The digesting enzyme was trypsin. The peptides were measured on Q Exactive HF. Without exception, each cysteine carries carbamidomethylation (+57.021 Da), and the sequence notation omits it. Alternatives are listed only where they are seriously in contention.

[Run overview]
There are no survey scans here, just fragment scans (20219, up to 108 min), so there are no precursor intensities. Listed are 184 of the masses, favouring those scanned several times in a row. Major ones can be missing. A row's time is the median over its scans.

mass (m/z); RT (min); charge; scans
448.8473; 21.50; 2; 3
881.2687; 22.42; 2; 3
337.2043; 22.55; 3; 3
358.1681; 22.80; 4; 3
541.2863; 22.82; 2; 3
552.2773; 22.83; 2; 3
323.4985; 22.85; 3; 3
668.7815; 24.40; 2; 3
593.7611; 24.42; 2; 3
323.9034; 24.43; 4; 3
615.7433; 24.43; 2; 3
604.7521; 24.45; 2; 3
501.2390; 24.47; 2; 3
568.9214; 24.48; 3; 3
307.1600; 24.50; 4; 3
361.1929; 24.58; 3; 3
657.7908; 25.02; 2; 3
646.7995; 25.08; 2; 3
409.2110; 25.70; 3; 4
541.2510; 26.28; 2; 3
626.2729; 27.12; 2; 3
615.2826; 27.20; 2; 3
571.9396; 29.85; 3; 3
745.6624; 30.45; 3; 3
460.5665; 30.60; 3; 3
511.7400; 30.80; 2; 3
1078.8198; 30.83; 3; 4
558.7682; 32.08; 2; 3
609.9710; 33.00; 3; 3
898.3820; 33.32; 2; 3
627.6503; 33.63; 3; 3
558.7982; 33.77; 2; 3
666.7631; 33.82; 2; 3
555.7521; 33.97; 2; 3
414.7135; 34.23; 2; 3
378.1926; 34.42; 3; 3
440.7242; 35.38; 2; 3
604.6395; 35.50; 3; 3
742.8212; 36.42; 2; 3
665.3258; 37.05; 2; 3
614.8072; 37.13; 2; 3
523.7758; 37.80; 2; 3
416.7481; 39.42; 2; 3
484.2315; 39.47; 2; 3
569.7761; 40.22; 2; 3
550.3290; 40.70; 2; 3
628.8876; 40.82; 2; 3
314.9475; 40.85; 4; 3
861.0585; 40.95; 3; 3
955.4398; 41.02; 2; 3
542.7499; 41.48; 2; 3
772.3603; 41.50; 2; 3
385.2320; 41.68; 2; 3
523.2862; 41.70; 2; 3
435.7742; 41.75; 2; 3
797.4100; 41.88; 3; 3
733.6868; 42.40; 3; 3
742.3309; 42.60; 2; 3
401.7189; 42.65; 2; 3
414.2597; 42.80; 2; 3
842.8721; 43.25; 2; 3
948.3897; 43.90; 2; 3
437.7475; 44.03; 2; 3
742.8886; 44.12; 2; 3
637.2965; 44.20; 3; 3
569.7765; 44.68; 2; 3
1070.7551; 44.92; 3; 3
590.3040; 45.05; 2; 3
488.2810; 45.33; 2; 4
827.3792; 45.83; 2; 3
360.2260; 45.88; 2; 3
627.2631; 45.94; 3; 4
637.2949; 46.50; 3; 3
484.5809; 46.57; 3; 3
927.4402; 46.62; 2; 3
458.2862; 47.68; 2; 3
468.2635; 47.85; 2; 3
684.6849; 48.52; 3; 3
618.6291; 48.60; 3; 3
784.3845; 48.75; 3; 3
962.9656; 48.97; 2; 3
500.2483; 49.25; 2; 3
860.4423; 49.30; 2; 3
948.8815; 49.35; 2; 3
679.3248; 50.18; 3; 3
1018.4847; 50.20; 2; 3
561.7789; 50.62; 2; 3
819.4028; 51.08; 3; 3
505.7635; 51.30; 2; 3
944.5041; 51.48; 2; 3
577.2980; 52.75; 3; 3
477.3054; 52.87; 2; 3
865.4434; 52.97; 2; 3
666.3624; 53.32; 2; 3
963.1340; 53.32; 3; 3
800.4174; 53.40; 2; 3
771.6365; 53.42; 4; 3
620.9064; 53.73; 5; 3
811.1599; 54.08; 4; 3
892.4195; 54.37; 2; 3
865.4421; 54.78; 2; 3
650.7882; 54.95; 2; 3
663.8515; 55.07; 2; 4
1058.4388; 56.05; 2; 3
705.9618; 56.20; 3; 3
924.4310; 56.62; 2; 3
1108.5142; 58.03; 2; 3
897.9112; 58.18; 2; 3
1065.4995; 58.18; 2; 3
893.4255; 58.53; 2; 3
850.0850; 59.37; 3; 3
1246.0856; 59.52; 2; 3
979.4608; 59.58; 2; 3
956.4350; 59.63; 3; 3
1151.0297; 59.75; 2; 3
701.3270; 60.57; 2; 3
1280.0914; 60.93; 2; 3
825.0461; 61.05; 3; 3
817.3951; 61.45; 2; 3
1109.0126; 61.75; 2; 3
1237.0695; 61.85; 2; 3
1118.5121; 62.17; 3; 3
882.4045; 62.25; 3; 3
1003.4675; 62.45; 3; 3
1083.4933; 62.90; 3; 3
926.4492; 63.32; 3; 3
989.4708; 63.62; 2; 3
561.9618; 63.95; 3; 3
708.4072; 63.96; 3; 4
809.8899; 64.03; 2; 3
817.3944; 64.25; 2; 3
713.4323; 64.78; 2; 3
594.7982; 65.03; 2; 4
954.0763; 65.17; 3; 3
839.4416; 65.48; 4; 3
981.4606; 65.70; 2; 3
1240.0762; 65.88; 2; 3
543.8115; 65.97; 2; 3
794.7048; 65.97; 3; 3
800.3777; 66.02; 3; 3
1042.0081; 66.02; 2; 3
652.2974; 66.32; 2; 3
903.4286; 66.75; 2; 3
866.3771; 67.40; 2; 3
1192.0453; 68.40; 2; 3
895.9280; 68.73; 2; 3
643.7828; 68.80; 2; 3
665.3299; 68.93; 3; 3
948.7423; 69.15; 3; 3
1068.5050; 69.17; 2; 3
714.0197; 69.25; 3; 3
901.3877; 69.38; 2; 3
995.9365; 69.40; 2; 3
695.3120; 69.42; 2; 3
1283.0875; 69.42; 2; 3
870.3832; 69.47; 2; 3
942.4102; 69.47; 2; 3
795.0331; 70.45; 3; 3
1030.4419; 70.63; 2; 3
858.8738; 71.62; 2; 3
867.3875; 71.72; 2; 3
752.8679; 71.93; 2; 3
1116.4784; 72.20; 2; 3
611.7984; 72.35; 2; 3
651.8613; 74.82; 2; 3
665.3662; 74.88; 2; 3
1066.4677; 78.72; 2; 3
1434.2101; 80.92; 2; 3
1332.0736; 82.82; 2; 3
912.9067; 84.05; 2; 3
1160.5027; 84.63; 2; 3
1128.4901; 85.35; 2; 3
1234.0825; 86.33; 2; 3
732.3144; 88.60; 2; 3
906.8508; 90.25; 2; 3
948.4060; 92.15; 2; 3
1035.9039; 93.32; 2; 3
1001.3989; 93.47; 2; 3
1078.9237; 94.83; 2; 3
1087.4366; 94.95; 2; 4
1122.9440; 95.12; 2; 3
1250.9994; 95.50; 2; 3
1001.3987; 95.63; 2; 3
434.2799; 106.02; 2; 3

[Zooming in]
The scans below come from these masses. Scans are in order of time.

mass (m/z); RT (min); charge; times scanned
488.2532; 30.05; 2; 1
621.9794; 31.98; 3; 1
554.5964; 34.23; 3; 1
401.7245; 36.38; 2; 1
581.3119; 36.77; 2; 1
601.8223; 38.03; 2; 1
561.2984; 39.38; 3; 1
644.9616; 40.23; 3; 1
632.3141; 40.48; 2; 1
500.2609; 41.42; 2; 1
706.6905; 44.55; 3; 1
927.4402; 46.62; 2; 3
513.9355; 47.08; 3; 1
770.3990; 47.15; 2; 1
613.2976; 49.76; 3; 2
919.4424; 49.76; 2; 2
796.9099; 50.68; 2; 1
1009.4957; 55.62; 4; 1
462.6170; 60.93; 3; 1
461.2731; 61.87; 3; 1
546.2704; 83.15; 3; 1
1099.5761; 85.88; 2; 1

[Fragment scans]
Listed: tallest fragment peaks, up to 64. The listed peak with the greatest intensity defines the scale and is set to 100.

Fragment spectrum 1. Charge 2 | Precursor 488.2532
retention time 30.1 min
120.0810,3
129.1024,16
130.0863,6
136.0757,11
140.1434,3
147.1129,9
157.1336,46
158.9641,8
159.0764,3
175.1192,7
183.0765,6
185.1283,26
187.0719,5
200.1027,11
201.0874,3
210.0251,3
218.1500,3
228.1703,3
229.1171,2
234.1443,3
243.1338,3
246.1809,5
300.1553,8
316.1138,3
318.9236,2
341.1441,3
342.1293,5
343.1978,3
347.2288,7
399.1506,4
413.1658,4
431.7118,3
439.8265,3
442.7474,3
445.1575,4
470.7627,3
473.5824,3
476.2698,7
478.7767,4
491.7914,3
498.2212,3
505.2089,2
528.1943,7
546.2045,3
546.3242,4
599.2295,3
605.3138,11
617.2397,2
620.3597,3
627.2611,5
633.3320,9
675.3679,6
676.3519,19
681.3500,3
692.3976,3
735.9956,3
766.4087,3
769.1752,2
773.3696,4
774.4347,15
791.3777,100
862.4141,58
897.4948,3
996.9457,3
Assignments: 147.11 is y1; 246.18 is y2; 347.23 is y3; 476.27 is y4; 605.31 is y5; 676.35 is y6; 791.38 is y7; 862.41 is y8; 431.71 is y8++; 185.13 is b2; 300.16 is b3; 129.10 is y1-H2O; 130.09 is y1-NH3; 228.17 is y2-H2O; 773.37 is y7-H2O; 157.13 is a2; 159.08 is internal AD-CO; 183.08 is internal AE-H2O; 187.07 is internal AD; 201.09 is internal AE; 316.11 is internal DAE; 445.16 is internal DAEE
Candidate: LADAEETVK (prob. 99%)

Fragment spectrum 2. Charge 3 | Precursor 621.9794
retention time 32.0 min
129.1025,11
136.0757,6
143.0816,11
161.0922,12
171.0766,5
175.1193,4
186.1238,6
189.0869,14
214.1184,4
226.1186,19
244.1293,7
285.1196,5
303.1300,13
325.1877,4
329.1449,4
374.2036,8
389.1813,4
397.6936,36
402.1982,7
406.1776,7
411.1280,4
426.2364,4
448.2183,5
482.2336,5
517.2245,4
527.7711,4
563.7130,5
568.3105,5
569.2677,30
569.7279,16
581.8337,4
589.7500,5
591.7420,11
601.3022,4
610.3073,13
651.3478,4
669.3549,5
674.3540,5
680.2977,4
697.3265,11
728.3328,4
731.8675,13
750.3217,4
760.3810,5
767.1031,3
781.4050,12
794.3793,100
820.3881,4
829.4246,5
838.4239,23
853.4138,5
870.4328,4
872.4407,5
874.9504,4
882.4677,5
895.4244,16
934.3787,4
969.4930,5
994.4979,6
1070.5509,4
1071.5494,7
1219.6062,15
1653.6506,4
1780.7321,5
Assignments: 175.12 is y1; 482.23 is y4; 569.27 is y5; 697.33 is y6; 794.38 is y7; 397.69 is y7++; 895.42 is y8; 448.22 is y8++; 994.50 is y9; 1219.61 is y11; 610.31 is y11++; 674.35 is y12++; 731.87 is y13++; 781.41 is y14++; 838.42 is y15++; 189.09 is b2; 303.13 is b3; 402.20 is b4; 517.22 is b5; 870.43 is b8; 969.49 is b9; 1070.55 is b10; 680.30 is y6-NH3; 389.18 is y7-NH3++; 601.30 is y11-H2O++; 829.42 is y15-H2O++; 171.08 is b2-H2O; 285.12 is b3-H2O; 161.09 is a2; 374.20 is a4; 186.12 is internal NV-CO; 214.12 is internal NV; 226.12 is internal PQ; 244.13 is internal DK; 325.19 is internal PQV; 329.14 is internal NVD; 426.24 is internal PQVT; 651.35 is internal PQVTPQ; 136.08 is imm(Y)
Candidate: STNVDKPQVTPQSGSYR (prob. 99%)

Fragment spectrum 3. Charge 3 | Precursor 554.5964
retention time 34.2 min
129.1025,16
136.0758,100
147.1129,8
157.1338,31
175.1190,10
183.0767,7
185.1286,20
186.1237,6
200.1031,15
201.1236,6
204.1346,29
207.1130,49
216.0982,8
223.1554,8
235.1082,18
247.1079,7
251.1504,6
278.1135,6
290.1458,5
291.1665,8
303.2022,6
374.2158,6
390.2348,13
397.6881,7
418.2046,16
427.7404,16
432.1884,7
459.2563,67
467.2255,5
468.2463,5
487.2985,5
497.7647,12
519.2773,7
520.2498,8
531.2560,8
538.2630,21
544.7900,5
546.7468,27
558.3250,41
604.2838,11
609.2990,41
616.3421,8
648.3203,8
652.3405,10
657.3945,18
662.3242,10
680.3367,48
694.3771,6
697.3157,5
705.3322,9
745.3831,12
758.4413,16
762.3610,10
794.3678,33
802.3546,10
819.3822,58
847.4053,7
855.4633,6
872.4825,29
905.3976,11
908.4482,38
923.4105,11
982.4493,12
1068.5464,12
Assignments: 147.11 is y1; 204.13 is y2; 303.20 is y3; 390.23 is y4; 519.28 is y5; 648.32 is y6; 762.36 is y7; 819.38 is y8; 982.45 is y9; 251.15 is b2; 467.23 is b4; 538.26 is b5; 609.30 is b6; 680.34 is b7; 129.10 is y1-H2O; 186.12 is y2-H2O; 802.35 is y8-NH3; 697.32 is y14-H2O++; 520.25 is b5-H2O; 662.32 is b7-H2O; 223.16 is a2; 652.34 is a7; 136.08 is imm(Y)
Candidate: HIDTAAAYGNEESVGK (prob. 99%)
Probably co-isolated: AYNTVVPASGK (2+), giving 235.11 is b2; 291.17 is y3; 459.26 is y5; 558.33 is y6; 657.39 is y7; 745.38 is b7; 758.44 is y8; 872.48 is y9

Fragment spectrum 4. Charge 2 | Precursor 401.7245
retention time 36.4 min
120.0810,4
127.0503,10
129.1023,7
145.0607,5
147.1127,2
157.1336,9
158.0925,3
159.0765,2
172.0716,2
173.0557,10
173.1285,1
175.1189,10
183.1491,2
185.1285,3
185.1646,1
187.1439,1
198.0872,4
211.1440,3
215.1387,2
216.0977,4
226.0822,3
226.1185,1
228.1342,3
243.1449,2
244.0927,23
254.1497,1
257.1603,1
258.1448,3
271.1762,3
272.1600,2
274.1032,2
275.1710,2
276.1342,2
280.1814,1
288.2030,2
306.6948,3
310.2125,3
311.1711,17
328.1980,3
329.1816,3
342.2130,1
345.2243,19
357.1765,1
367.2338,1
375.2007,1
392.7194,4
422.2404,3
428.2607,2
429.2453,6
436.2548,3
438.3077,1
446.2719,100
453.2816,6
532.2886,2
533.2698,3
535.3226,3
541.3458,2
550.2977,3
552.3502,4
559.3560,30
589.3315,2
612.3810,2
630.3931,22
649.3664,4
Assignments: 175.12 is y1; 288.20 is y2; 345.22 is y3; 446.27 is y4; 559.36 is y5; 280.18 is y5++; 630.39 is y6; 173.06 is b2; 244.09 is b3; 357.18 is b4; 158.09 is y1-NH3; 271.18 is y2-NH3; 328.20 is y3-NH3; 428.26 is y4-H2O; 429.25 is y4-NH3; 541.35 is y5-H2O; 612.38 is y6-H2O; 306.69 is y6-H2O++; 226.08 is b3-H2O; 145.06 is a2; 216.10 is a3; 329.18 is a4; 392.72 is p-H2O++; 157.13 is internal AI-CO; 159.08 is internal TG; 185.13 is internal AI; 187.14 is internal IT-CO; 215.14 is internal IT; 254.15 is internal ITG-H2O; 272.16 is internal ITG
Candidate: GDAITGLR (prob. 99%)

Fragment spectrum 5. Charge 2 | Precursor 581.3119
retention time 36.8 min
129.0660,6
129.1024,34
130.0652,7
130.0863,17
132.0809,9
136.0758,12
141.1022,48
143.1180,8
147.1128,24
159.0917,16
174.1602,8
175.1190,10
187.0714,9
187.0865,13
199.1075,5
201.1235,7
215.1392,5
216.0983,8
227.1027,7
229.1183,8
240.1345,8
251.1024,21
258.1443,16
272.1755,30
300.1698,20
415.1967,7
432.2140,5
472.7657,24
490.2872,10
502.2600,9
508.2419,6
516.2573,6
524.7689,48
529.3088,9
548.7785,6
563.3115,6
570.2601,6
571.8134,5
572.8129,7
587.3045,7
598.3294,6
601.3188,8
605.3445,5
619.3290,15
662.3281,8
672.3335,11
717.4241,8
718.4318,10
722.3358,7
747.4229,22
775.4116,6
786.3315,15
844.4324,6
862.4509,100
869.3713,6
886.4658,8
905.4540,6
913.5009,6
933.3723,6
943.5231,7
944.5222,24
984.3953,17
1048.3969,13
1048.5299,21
Assignments: 147.11 is y1; 490.29 is y4; 619.33 is y5; 747.42 is y6; 862.45 is y7; 1048.53 is y8; 524.77 is y8++; 300.17 is b2; 415.20 is b3; 672.33 is b5; 886.47 is b7; 129.10 is y1-H2O; 130.09 is y1-NH3; 258.14 is y2-H2O; 601.32 is y5-H2O; 844.43 is y7-H2O; 516.26 is y8-NH3++; 272.18 is a2; 215.14 is internal TL; 159.09 is imm(W)
Candidate: LWDKETLEK (prob. 99%)

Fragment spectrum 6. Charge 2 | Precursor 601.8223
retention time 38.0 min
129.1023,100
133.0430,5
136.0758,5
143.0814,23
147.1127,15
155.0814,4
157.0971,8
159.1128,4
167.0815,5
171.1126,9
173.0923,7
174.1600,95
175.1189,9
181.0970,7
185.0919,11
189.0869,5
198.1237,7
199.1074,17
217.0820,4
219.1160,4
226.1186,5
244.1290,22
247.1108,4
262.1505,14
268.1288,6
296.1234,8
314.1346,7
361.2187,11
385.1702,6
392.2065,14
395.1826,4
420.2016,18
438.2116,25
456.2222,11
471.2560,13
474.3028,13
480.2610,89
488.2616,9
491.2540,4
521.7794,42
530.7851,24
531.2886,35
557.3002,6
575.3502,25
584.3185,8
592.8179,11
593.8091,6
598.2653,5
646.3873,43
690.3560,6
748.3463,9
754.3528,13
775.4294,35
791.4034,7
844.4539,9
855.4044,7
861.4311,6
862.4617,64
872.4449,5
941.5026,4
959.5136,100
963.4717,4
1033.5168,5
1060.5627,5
Assignments: 175.12 is y1; 262.15 is y2; 361.22 is y3; 474.30 is y4; 575.35 is y5; 646.39 is y6; 775.43 is y7; 862.46 is y8; 959.51 is y9; 480.26 is y9++; 1060.56 is y10; 530.79 is y10++; 143.08 is b2; 244.13 is b3; 844.45 is y8-H2O; 471.26 is y9-H2O++; 521.78 is y10-H2O++; 557.30 is y11-H2O++; 226.12 is b3-H2O; 592.82 is p-H2O++; 155.08 is internal AT-H2O; 157.10 is internal PS-CO; 167.08 is internal PS-H2O; 171.11 is internal TP-CO; 173.09 is internal AT; 181.10 is internal TP-H2O; 185.09 is internal PS; 189.09 is internal SE-CO; 199.11 is internal TP; 217.08 is internal SE; 296.12 is internal PSE-H2O; 314.13 is internal PSE; 385.17 is internal PSEA
Candidate: AATPSEATLVSR (prob. 99%)

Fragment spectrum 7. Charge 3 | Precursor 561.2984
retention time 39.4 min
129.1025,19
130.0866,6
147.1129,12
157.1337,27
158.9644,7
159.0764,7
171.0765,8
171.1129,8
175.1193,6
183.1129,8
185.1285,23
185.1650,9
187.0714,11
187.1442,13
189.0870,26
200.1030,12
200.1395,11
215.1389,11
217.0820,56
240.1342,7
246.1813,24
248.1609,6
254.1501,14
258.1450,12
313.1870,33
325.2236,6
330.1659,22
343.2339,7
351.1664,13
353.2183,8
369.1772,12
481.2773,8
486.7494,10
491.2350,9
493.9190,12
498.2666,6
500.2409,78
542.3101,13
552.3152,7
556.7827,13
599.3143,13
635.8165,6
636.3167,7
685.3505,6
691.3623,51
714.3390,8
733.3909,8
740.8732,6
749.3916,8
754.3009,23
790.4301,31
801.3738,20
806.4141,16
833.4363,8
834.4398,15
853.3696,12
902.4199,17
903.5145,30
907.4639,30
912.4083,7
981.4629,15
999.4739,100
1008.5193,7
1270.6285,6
Assignments: 147.11 is y1; 246.18 is y2; 498.27 is y4; 599.31 is y5; 714.34 is y6; 801.37 is y7; 902.42 is y8; 999.47 is y9; 500.24 is y9++; 556.78 is y10++; 1270.63 is y12; 635.82 is y12++; 685.35 is y13++; 185.13 is b2; 313.19 is b3; 129.10 is y1-H2O; 130.09 is y1-NH3; 981.46 is y9-H2O; 491.24 is y9-H2O++; 740.87 is y14-NH3++; 552.32 is b6-H2O; 157.13 is a2; 159.08 is internal GT; 171.08 is internal TS-H2O; 187.14 is internal TL-CO; 189.09 is internal TS; 200.10 is internal AQ; 215.14 is internal TL; 217.08 is internal DT; 240.13 is internal VGT-H2O; 258.15 is internal VGT; 636.32 is y12++ isotope
Candidate: LAQVGTLPTSDTHDVK (prob. 99%)

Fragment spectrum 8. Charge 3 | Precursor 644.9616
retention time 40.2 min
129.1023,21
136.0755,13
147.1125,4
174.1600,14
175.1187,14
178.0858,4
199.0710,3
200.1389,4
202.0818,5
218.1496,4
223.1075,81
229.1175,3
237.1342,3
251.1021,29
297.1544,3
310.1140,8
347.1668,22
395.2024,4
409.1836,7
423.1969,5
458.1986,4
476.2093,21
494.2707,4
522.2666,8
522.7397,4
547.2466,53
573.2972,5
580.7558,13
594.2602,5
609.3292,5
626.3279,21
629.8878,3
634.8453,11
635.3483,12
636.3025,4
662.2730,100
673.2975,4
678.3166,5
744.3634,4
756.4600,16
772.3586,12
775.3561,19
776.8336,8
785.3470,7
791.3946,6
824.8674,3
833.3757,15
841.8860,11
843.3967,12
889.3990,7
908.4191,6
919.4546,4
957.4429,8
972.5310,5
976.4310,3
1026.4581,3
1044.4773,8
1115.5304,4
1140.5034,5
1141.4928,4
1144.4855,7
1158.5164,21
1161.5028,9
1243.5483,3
Assignments: 175.12 is y1; 347.17 is y3; 476.21 is y4; 547.25 is y5; 662.27 is y6; 775.36 is y7; 889.40 is y8; 976.43 is y9; 1161.50 is y11; 785.35 is y15++; 841.89 is y16++; 251.10 is b2; 673.30 is b6; 772.36 is b7; 843.40 is b8; 957.44 is b9; 1044.48 is b10; 522.74 is b10++; 1158.52 is b11; 636.30 is b12++; 458.20 is y4-H2O; 1144.49 is y11-NH3; 1243.55 is y12-NH3; 776.83 is y15-NH3++; 833.38 is y16-NH3++; 1026.46 is b10-H2O; 1140.50 is b11-H2O; 1141.49 is b11-NH3; 223.11 is a2; 744.36 is a7; 202.08 is internal NS; 229.12 is internal ID; 237.13 is internal HV; 310.11 is internal GDH; 409.18 is internal GDHV; 423.20 is internal LGDH; 136.08 is imm(Y)
Candidate: SYLGDHVANSNIDAEGDR (prob. 99%)

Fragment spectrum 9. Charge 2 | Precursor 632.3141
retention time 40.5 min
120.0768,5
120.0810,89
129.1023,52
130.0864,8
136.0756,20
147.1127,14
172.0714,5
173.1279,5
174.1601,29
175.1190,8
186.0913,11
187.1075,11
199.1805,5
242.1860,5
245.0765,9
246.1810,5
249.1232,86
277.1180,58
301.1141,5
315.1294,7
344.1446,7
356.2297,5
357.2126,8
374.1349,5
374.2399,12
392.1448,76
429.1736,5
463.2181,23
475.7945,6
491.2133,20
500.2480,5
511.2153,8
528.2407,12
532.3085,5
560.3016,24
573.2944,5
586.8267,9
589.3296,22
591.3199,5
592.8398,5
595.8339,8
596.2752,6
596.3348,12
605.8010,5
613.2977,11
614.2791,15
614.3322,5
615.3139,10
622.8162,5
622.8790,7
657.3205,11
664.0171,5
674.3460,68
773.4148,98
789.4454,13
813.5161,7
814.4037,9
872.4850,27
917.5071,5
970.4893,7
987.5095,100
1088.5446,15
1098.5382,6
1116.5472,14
Assignments: 147.11 is y1; 246.18 is y2; 374.24 is y3; 560.30 is y5; 674.35 is y6; 773.41 is y7; 872.49 is y8; 987.51 is y9; 1116.55 is y10; 277.12 is b2; 392.14 is b3; 491.21 is b4; 129.10 is y1-H2O; 130.09 is y1-NH3; 356.23 is y3-H2O; 357.21 is y3-NH3; 657.32 is y6-NH3; 970.49 is y9-NH3; 1098.54 is y10-H2O; 374.13 is b3-H2O; 249.12 is a2; 463.22 is a4; 172.07 is internal NG; 245.08 is internal ED; 301.11 is internal NGE; 315.13 is internal GEQ; 344.14 is internal EDV; 429.17 is internal NGEQ; 120.08 is imm(F)
Candidate: FEDVVNGEQVK (prob. 99%)

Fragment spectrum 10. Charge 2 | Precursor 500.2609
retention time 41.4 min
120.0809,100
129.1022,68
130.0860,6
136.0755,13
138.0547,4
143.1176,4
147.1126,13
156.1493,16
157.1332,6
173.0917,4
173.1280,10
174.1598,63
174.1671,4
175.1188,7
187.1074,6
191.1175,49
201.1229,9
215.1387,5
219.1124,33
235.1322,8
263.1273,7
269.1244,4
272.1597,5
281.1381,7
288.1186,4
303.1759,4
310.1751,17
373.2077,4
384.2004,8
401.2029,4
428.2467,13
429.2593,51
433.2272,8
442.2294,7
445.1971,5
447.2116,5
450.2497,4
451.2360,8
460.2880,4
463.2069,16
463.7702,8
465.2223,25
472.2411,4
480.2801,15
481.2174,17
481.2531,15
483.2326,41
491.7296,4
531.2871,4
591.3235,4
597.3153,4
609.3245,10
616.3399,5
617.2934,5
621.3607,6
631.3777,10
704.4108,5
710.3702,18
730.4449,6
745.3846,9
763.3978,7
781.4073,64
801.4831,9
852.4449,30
Assignments: 147.11 is y1; 310.18 is y2; 480.28 is y4; 609.32 is y5; 710.37 is y6; 781.41 is y7; 852.44 is y8; 219.11 is b2; 129.10 is y1-H2O; 130.09 is y1-NH3; 763.40 is y7-H2O; 191.12 is a2; 173.09 is internal AT; 288.12 is internal TEG; 401.20 is internal TEGL; 120.08 is imm(F); 136.08 is imm(Y)
Candidate: FAATEGLYK (prob. 99%)

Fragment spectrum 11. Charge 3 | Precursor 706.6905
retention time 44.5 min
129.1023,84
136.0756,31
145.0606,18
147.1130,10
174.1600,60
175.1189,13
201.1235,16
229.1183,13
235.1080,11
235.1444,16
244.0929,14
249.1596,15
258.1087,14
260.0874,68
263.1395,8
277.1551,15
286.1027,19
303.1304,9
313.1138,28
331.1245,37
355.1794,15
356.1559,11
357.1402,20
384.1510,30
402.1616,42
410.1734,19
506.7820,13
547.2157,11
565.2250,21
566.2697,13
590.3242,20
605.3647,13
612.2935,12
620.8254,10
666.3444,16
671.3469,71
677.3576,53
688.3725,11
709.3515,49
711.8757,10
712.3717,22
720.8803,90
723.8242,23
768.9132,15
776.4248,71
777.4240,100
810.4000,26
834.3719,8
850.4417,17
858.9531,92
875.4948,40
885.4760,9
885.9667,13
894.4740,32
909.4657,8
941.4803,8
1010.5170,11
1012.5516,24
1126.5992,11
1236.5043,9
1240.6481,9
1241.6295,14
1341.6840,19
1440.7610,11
Assignments: 175.12 is y1; 590.32 is y6; 677.36 is y7; 776.42 is y8; 875.49 is y9; 1012.55 is y10; 506.78 is y10++; 1126.60 is y11; 1240.65 is y12; 620.83 is y12++; 1341.68 is y13; 671.35 is y13++; 1440.76 is y14; 720.88 is y14++; 777.42 is y15++; 858.95 is y16++; 894.47 is y17++; 145.06 is b2; 260.09 is b3; 331.12 is b4; 402.16 is b5; 565.23 is b6; 711.88 is y14-H2O++; 712.37 is y14-NH3++; 768.91 is y15-NH3++; 850.44 is y16-NH3++; 885.48 is y17-H2O++; 885.97 is y17-NH3++; 313.11 is b4-H2O; 384.15 is b5-H2O; 547.22 is b6-H2O; 303.13 is a4; 201.12 is internal VT; 235.11 is internal AY; 244.09 is internal GDA; 249.16 is internal YI-CO; 258.11 is internal DAA; 277.16 is internal YI; 136.08 is imm(Y)
Candidate: SGDAAYIVTNNHVVSGSSAIR (prob. 99%)

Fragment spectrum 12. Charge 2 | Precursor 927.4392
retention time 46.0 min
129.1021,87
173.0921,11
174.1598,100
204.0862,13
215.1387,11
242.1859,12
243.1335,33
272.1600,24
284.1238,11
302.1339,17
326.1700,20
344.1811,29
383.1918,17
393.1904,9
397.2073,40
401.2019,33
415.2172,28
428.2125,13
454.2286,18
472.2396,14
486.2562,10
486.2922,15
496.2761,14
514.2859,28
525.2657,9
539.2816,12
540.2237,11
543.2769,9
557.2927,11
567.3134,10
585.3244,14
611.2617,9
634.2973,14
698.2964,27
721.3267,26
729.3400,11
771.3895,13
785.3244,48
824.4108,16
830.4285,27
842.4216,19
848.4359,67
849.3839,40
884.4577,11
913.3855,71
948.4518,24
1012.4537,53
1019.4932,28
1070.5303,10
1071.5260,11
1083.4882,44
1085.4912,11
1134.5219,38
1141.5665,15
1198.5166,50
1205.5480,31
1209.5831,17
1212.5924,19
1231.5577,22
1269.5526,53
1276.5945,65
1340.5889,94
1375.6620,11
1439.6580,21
Assignments: 393.19 is y3; 540.22 is y4; 611.26 is y5; 698.30 is y6; 785.32 is y7; 913.39 is y8; 1012.45 is y9; 1083.49 is y10; 1198.52 is y11; 1269.55 is y12; 1340.59 is y13; 1439.66 is y14; 243.13 is b2; 344.18 is b3; 415.22 is b4; 514.29 is b5; 585.32 is b6; 771.39 is b8; 842.42 is b9; 634.30 is y6-CH4SO; 721.33 is y7-CH4SO; 849.38 is y8-CH4SO; 948.45 is y9-CH4SO; 1019.49 is y10-CH4SO; 1134.52 is y11-CH4SO; 1205.55 is y12-CH4SO; 1276.59 is y13-CH4SO; 1375.66 is y14-CH4SO; 326.17 is b3-H2O; 397.21 is b4-H2O; 496.28 is b5-H2O; 567.31 is b6-H2O; 824.41 is b9-H2O; 215.14 is a2; 486.29 is a5; 173.09 is internal TA; 272.16 is internal TAV; 284.12 is internal ETA-H2O; 302.13 is internal ETA; 401.20 is internal ETAV
Candidate: IETAVAADAVQSSAM[Oxidation]M[Oxidation]AR (prob. 99%)

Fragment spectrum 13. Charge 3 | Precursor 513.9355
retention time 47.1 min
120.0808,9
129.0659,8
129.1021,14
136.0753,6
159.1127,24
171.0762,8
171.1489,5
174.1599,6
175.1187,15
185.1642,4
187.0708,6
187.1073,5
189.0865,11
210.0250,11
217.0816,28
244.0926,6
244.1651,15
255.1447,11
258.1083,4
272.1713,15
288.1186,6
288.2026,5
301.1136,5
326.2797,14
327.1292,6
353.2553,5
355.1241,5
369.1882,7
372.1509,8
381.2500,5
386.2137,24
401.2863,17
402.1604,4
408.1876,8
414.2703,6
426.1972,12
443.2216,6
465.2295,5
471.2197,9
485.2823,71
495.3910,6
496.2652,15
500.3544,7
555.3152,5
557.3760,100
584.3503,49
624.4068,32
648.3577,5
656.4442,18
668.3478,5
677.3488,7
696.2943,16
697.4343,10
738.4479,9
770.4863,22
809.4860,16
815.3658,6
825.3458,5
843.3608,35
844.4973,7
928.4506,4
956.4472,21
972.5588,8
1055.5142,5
Assignments: 175.12 is y1; 272.17 is y2; 386.21 is y3; 485.28 is y4; 584.35 is y5; 697.43 is y6; 844.50 is y7; 972.56 is y9; 555.32 is y10++; 677.35 is y12++; 187.11 is b2; 696.29 is b7; 843.36 is b8; 956.45 is b9; 1055.51 is b10; 255.14 is y2-NH3; 369.19 is y3-NH3; 668.35 is y12-H2O++; 825.35 is b8-H2O; 159.11 is a2; 815.37 is a8; 928.45 is a9; 129.07 is internal GA; 120.08 is imm(F)
Candidate: SVEDHGAFLVVNPR (prob. 99%)

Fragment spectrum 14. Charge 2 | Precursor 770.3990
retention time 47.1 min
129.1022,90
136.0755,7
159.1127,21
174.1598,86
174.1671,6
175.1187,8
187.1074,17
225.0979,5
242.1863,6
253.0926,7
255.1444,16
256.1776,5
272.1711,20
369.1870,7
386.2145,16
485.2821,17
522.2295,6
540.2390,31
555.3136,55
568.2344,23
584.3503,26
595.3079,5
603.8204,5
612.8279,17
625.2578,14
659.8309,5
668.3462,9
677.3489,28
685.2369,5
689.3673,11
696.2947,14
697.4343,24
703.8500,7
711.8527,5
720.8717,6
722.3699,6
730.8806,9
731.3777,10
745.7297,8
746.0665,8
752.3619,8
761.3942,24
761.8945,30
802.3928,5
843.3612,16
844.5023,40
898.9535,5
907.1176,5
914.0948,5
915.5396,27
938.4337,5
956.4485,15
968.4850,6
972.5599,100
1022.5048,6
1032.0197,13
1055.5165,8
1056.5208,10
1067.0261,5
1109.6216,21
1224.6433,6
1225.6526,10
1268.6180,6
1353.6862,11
Same neutral mass as scan 13, at another charge and at about the same time. The peaks in common include that scan's y3, y4, y5, y6, y7, y9, y10++ and y12++.
Assignments: 175.12 is y1; 272.17 is y2; 386.21 is y3; 485.28 is y4; 584.35 is y5; 697.43 is y6; 844.50 is y7; 915.54 is y8; 972.56 is y9; 1109.62 is y10; 555.31 is y10++; 1224.64 is y11; 612.83 is y11++; 1353.69 is y12; 677.35 is y12++; 187.11 is b2; 568.23 is b5; 625.26 is b6; 696.29 is b7; 843.36 is b8; 956.45 is b9; 1055.52 is b10; 1268.62 is b12; 255.14 is y2-NH3; 369.19 is y3-NH3; 603.82 is y11-H2O++; 668.35 is y12-H2O++; 938.43 is b9-H2O; 159.11 is a2; 540.24 is a5; 761.39 is p-H2O++; 225.10 is internal DH-CO; 253.09 is internal DH; 761.89 is p-H2O++ isotope; 1056.52 is b10 isotope
Candidate: SVEDHGAFLVVNPR (prob. 99%)

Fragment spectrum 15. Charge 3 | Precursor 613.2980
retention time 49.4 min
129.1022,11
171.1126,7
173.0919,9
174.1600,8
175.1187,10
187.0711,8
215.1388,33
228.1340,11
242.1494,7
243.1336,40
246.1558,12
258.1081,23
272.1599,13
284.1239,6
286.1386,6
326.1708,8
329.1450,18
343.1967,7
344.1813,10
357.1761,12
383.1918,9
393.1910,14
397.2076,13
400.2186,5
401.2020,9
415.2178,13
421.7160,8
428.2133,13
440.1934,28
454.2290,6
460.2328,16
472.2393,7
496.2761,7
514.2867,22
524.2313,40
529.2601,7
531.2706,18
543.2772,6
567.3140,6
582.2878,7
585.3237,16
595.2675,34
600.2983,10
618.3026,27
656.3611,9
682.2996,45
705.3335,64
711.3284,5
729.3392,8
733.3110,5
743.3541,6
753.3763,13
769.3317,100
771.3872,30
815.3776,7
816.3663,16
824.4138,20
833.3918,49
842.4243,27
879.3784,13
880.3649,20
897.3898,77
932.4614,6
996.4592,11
Compared with scan 12, this peptide measures about 15.99 Da lighter. The peaks in common include scan 12's b2, b3, b4, b5, b6, b8, b9 and y3. Moved by the same mass: scan 12's y4 to 524.23, y5 to 595.27, y6 to 682.30, y7 to 769.33, y8 to 897.39.
Assignments: 175.12 is y1; 246.16 is y2; 393.19 is y3; 524.23 is y4; 595.27 is y5; 682.30 is y6; 769.33 is y7; 897.39 is y8; 996.46 is y9; 243.13 is b2; 344.18 is b3; 415.22 is b4; 514.29 is b5; 585.32 is b6; 656.36 is b7; 771.39 is b8; 842.42 is b9; 460.23 is y4-CH4SO; 531.27 is y5-CH4SO; 618.30 is y6-CH4SO; 705.33 is y7-CH4SO; 833.39 is y8-CH4SO; 879.38 is y8-H2O; 880.36 is y8-NH3; 440.19 is y8-H2O++; 932.46 is y9-CH4SO; 326.17 is b3-H2O; 397.21 is b4-H2O; 496.28 is b5-H2O; 567.31 is b6-H2O; 753.38 is b8-H2O; 824.41 is b9-H2O; 215.14 is a2; 171.11 is internal AV; 173.09 is internal TA; 187.07 is internal AD; 228.13 is internal VQ; 242.15 is internal AVA; 258.11 is internal AAD; 272.16 is internal TAV; 286.14 is internal DAV; 329.15 is internal AADA; 343.20 is internal TAVA; 357.18 is internal VAAD; 401.20 is internal ETAV
Candidate: IETAVAADAVQSSAMM[Oxidation]AR (prob. 95%)

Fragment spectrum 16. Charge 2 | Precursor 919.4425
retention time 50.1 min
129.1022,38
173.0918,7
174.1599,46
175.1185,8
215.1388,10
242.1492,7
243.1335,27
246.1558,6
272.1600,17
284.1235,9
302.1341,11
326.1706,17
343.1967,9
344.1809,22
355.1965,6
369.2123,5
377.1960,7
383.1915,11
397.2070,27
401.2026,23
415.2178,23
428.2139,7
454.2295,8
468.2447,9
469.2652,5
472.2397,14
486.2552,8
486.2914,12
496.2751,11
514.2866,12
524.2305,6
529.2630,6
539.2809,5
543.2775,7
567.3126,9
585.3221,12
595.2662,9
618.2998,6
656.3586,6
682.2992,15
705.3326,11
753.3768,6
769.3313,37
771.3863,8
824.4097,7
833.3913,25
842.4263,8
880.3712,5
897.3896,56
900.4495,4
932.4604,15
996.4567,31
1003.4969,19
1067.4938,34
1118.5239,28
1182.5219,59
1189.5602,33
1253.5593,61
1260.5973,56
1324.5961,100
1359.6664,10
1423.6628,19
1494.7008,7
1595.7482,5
Same neutral mass as scan 15, in a different charge state. A modification may sit on another residue here, which would move the fragments between the two sites. Shared peaks include scan 15's y1, y2, y4, y5, y6, y7, y8 and y9.
Assignments: 175.12 is y1; 246.16 is y2; 377.20 is y3; 524.23 is y4; 595.27 is y5; 682.30 is y6; 769.33 is y7; 897.39 is y8; 996.46 is y9; 1067.49 is y10; 1182.52 is y11; 1253.56 is y12; 1324.60 is y13; 1423.66 is y14; 1494.70 is y15; 1595.75 is y16; 243.13 is b2; 344.18 is b3; 415.22 is b4; 514.29 is b5; 585.32 is b6; 656.36 is b7; 771.39 is b8; 842.43 is b9; 618.30 is y6-CH4SO; 705.33 is y7-CH4SO; 833.39 is y8-CH4SO; 880.37 is y8-NH3; 932.46 is y9-CH4SO; 1003.50 is y10-CH4SO; 1118.52 is y11-CH4SO; 1189.56 is y12-CH4SO; 1260.60 is y13-CH4SO; 1359.67 is y14-CH4SO; 326.17 is b3-H2O; 397.21 is b4-H2O; 496.28 is b5-H2O; 567.31 is b6-H2O; 753.38 is b8-H2O; 824.41 is b9-H2O; 215.14 is a2; 486.29 is a5; 173.09 is internal TA; 242.15 is internal AVA; 272.16 is internal TAV; 284.12 is internal ETA-H2O; 302.13 is internal ETA; 343.20 is internal TAVA; 401.20 is internal ETAV
Candidate: IETAVAADAVQSSAM[Oxidation]MAR (prob. 90%); else IETAVAADAVQSSAMM[Oxidation]AR (prob. 10%)
Too few site-determining ions to place the modification firmly.

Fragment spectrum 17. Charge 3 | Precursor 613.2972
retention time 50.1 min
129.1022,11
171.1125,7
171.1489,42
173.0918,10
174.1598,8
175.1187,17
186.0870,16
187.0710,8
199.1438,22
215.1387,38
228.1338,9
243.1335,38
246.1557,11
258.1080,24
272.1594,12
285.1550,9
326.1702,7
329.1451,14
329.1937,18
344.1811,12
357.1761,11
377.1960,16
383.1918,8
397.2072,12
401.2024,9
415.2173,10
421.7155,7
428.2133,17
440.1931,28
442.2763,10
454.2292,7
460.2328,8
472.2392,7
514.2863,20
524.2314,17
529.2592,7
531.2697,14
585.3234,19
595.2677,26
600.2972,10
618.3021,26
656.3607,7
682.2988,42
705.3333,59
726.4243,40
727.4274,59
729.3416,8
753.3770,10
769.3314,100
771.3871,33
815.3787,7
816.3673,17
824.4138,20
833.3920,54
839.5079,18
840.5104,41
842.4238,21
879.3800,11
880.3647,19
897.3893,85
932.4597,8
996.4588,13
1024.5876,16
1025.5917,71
The same neutral mass as scan 16, in a different charge state and at about the same time. The peaks in common include that scan's y2, y3, y4, y5, y6, y7, y8 and y9.
Assignments: 175.12 is y1; 246.16 is y2; 377.20 is y3; 524.23 is y4; 595.27 is y5; 682.30 is y6; 769.33 is y7; 897.39 is y8; 996.46 is y9; 243.13 is b2; 344.18 is b3; 415.22 is b4; 514.29 is b5; 585.32 is b6; 656.36 is b7; 771.39 is b8; 842.42 is b9; 460.23 is y4-CH4SO; 531.27 is y5-CH4SO; 618.30 is y6-CH4SO; 705.33 is y7-CH4SO; 833.39 is y8-CH4SO; 879.38 is y8-H2O; 880.36 is y8-NH3; 440.19 is y8-H2O++; 932.46 is y9-CH4SO; 326.17 is b3-H2O; 397.21 is b4-H2O; 753.38 is b8-H2O; 824.41 is b9-H2O; 215.14 is a2; 171.11 is internal AV; 173.09 is internal TA; 187.07 is internal AD; 228.13 is internal VQ; 258.11 is internal AAD; 272.16 is internal TAV; 329.15 is internal AADA; 357.18 is internal VAAD; 401.20 is internal ETAV
Candidate: IETAVAADAVQSSAM[Oxidation]MAR (prob. 95%); else IETAVAADAVQSSAMM[Oxidation]AR (prob. 5%)
Too few site-determining ions to place the modification firmly.
Probably co-isolated: VVGQLGQVLGPR (2+), giving 199.14 is b2; 329.19 is y3; 442.28 is y4; 726.42 is y7; 839.51 is y8; 1024.59 is y10

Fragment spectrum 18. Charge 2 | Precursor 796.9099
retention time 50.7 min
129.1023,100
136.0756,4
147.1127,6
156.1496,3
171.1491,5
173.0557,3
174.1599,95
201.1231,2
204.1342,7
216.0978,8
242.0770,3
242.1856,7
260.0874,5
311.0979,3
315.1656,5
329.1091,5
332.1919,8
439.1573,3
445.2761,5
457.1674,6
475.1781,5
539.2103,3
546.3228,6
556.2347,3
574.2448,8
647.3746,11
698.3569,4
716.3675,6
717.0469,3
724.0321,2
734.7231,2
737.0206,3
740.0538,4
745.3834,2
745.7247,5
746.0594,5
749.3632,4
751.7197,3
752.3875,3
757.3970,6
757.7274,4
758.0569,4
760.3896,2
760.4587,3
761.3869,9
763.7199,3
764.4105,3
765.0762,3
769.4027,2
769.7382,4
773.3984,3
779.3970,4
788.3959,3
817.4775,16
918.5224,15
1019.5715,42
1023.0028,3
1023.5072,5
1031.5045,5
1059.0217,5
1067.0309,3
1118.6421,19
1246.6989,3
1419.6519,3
Assignments: 147.11 is y1; 204.13 is y2; 332.19 is y3; 445.28 is y4; 546.32 is y5; 647.37 is y6; 760.46 is y7; 817.48 is y8; 918.52 is y9; 1019.57 is y10; 1118.64 is y11; 1246.70 is y12; 173.06 is b2; 260.09 is b3; 475.18 is b5; 574.24 is b6; 129.10 is y1-H2O; 315.17 is y3-NH3; 242.08 is b3-H2O; 329.11 is b4-H2O; 457.17 is b5-H2O; 556.23 is b6-H2O; 788.40 is p-NH3++
Candidate: DGSSQVTTGLTTLQGK (prob. 99%)

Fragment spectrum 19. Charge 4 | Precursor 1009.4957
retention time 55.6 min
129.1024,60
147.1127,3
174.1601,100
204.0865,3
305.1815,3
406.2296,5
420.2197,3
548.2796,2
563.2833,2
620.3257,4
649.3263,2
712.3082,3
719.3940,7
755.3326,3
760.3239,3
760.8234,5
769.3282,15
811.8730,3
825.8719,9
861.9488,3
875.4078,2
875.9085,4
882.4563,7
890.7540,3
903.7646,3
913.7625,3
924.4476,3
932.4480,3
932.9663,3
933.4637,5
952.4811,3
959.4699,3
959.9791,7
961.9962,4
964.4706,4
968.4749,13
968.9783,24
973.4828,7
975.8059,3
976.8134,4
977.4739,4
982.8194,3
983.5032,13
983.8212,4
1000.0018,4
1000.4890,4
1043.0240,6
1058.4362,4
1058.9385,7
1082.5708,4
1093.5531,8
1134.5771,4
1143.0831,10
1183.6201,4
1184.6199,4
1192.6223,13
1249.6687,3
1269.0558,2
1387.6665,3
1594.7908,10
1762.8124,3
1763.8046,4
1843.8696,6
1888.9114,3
Assignments: 147.11 is y1; 305.18 is y3; 406.23 is y4; 620.33 is y6; 719.39 is y7; 882.46 is y8; 983.50 is y9; 1082.57 is y10; 1183.62 is y11; 1594.79 is y15; 861.95 is y16++; 1043.02 is y19++; 1093.55 is y20++; 1143.08 is y21++; 1192.62 is y22++; 712.31 is b14++; 769.33 is b15++; 825.87 is b16++; 875.41 is b17++; 129.10 is y1-H2O; 1134.58 is y21-NH3++; 760.32 is b15-H2O++; 760.82 is b15-H2O++ isotope; 875.91 is b17++ isotope; 1184.62 is y11 isotope
Candidate: IAGNDEVHNADADTNIVVTYQAKPENATVTYVDVTTGK via the M+1 peak (prob. 90%)

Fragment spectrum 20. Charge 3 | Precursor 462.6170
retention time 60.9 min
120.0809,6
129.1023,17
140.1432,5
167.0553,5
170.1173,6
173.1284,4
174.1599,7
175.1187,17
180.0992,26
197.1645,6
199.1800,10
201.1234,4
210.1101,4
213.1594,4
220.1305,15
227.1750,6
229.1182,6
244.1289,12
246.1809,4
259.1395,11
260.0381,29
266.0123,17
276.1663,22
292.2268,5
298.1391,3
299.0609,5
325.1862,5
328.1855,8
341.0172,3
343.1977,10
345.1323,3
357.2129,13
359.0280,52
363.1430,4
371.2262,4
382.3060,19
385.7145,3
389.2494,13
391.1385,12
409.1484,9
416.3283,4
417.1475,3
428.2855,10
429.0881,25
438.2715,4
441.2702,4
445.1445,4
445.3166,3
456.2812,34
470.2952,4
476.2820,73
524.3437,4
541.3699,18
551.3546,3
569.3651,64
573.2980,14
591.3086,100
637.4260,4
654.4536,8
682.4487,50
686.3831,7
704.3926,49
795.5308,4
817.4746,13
Assignments: 175.12 is y1; 276.17 is y2; 389.25 is y3; 476.28 is y4; 591.31 is y5; 704.39 is y6; 817.47 is y7; 244.13 is b2; 343.20 is b3; 456.28 is b4; 569.37 is b5; 682.45 is b6; 795.53 is b7; 259.14 is y2-NH3; 573.30 is y5-H2O; 686.38 is y6-H2O; 325.19 is b3-H2O; 438.27 is b4-H2O; 220.13 is b4-NH3++; 551.35 is b5-H2O; 428.29 is a4; 541.37 is a5; 654.45 is a6; 173.13 is internal SI-CO; 199.18 is internal II-CO; 201.12 is internal SI; 213.16 is internal VI; 227.18 is internal II; 229.12 is internal LD; 328.19 is internal DVI; 441.27 is internal DVII
Candidate: KDVIILLDSITR (prob. 99%)

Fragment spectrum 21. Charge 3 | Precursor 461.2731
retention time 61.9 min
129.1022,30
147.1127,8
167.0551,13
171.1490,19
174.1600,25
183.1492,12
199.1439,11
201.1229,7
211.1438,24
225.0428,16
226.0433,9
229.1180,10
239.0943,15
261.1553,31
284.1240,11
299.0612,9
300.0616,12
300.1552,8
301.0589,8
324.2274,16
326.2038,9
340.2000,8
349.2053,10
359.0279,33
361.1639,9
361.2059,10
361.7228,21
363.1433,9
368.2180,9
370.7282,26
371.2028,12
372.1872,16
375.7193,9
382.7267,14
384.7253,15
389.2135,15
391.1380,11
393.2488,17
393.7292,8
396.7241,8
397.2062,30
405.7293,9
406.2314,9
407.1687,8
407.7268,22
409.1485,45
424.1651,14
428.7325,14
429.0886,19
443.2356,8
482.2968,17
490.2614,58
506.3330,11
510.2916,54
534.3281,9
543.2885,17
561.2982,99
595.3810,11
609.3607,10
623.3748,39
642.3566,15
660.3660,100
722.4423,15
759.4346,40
Assignments: 147.11 is y1; 261.16 is y3; 389.21 is y4; 490.26 is y5; 561.30 is y6; 660.37 is y7; 759.43 is y8; 229.12 is b2; 300.16 is b3; 397.21 is b4; 510.29 is b5; 623.37 is b6; 722.44 is b7; 129.10 is y1-H2O; 371.20 is y4-H2O; 372.19 is y4-NH3; 543.29 is y6-H2O; 642.36 is y7-H2O; 201.12 is a2; 482.30 is a5; 595.38 is a6; 171.15 is internal VV-CO; 183.15 is internal PL-CO; 199.14 is internal VV; 211.14 is internal PL; 284.12 is internal DAP; 324.23 is internal PLI
Candidate: LDAPLIVVATQGGK (prob. 99%)

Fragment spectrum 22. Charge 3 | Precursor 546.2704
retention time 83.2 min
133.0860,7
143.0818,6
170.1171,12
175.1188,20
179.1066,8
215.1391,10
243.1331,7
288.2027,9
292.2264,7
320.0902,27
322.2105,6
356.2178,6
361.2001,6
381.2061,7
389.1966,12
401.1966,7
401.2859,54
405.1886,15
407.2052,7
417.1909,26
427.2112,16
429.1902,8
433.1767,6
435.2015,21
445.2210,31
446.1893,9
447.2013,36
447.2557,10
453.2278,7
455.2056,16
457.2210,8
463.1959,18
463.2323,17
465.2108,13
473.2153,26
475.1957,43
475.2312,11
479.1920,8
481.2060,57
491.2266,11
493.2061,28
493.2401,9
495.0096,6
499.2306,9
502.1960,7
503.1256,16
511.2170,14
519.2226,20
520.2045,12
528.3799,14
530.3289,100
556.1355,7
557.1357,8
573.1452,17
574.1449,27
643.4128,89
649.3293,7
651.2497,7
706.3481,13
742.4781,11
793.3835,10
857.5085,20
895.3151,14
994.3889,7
Assignments: 175.12 is y1; 288.20 is y2; 401.29 is y3; 530.33 is y4; 643.41 is y5; 322.21 is y5++; 742.48 is y6; 857.51 is y7; 320.09 is b3; 433.18 is b4; 520.20 is b5; 651.25 is b6; 895.32 is b8; 994.39 is b9; 502.20 is b5-H2O; 356.22 is internal LEI
Candidate: GDM[Oxidation]LSMEDVLEILR (prob. 99%)

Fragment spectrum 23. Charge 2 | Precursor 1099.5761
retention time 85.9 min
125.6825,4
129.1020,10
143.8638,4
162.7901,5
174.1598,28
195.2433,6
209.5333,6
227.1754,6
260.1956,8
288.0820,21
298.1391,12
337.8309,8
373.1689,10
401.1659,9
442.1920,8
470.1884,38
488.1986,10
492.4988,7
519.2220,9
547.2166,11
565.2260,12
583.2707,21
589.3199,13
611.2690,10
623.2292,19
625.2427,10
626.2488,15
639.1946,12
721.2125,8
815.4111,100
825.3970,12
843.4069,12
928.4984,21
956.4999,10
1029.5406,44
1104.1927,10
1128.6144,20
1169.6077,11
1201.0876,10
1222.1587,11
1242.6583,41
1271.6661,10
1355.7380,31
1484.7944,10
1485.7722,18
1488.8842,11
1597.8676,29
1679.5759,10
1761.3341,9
Assignments: 260.20 is y2; 589.32 is y5; 815.41 is y7; 928.50 is y8; 1029.54 is y9; 1128.61 is y10; 1242.66 is y11; 1355.74 is y12; 1484.79 is y13; 1597.87 is y14; 288.08 is b3; 401.17 is b4; 488.20 is b5; 843.41 is b8; 956.50 is b9; 1169.61 is b11; 129.10 is y1-H2O; 470.19 is b5-H2O; 583.27 is b6-H2O; 825.40 is b8-H2O; 373.17 is a4; 227.18 is internal IL; 298.14 is internal PEA
Candidate: DGDISILELNVTLPEAEELK (prob. 99%)

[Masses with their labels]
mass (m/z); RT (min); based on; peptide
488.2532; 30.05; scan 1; LADAEETVK
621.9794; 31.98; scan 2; STNVDKPQVTPQSGSYR
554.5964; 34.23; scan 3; HIDTAAAYGNEESVGK
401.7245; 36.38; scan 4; GDAITGLR
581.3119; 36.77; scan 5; LWDKETLEK
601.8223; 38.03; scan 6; AATPSEATLVSR
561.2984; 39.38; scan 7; LAQVGTLPTSDTHDVK
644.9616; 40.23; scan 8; SYLGDHVANSNIDAEGDR
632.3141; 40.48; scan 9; FEDVVNGEQVK
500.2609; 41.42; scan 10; FAATEGLYK
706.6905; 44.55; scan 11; SGDAAYIVTNNHVVSGSSAIR
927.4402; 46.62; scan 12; IETAVAADAVQSSAM[Oxidation]M[Oxidation]AR
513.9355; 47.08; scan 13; SVEDHGAFLVVNPR
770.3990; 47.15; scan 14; SVEDHGAFLVVNPR
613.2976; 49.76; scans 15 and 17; IETAVAADAVQSSAMM[Oxidation]AR
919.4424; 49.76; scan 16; IETAVAADAVQSSAM[Oxidation]MAR (site uncertain)
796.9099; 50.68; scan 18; DGSSQVTTGLTTLQGK
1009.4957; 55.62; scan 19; IAGNDEVHNADADTNIVVTYQAKPENATVTYVDVTTGK via the M+1 peak
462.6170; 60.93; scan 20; KDVIILLDSITR
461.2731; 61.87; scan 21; LDAPLIVVATQGGK
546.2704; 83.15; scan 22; GDM[Oxidation]LSMEDVLEILR
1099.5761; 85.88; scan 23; DGDISILELNVTLPEAEELK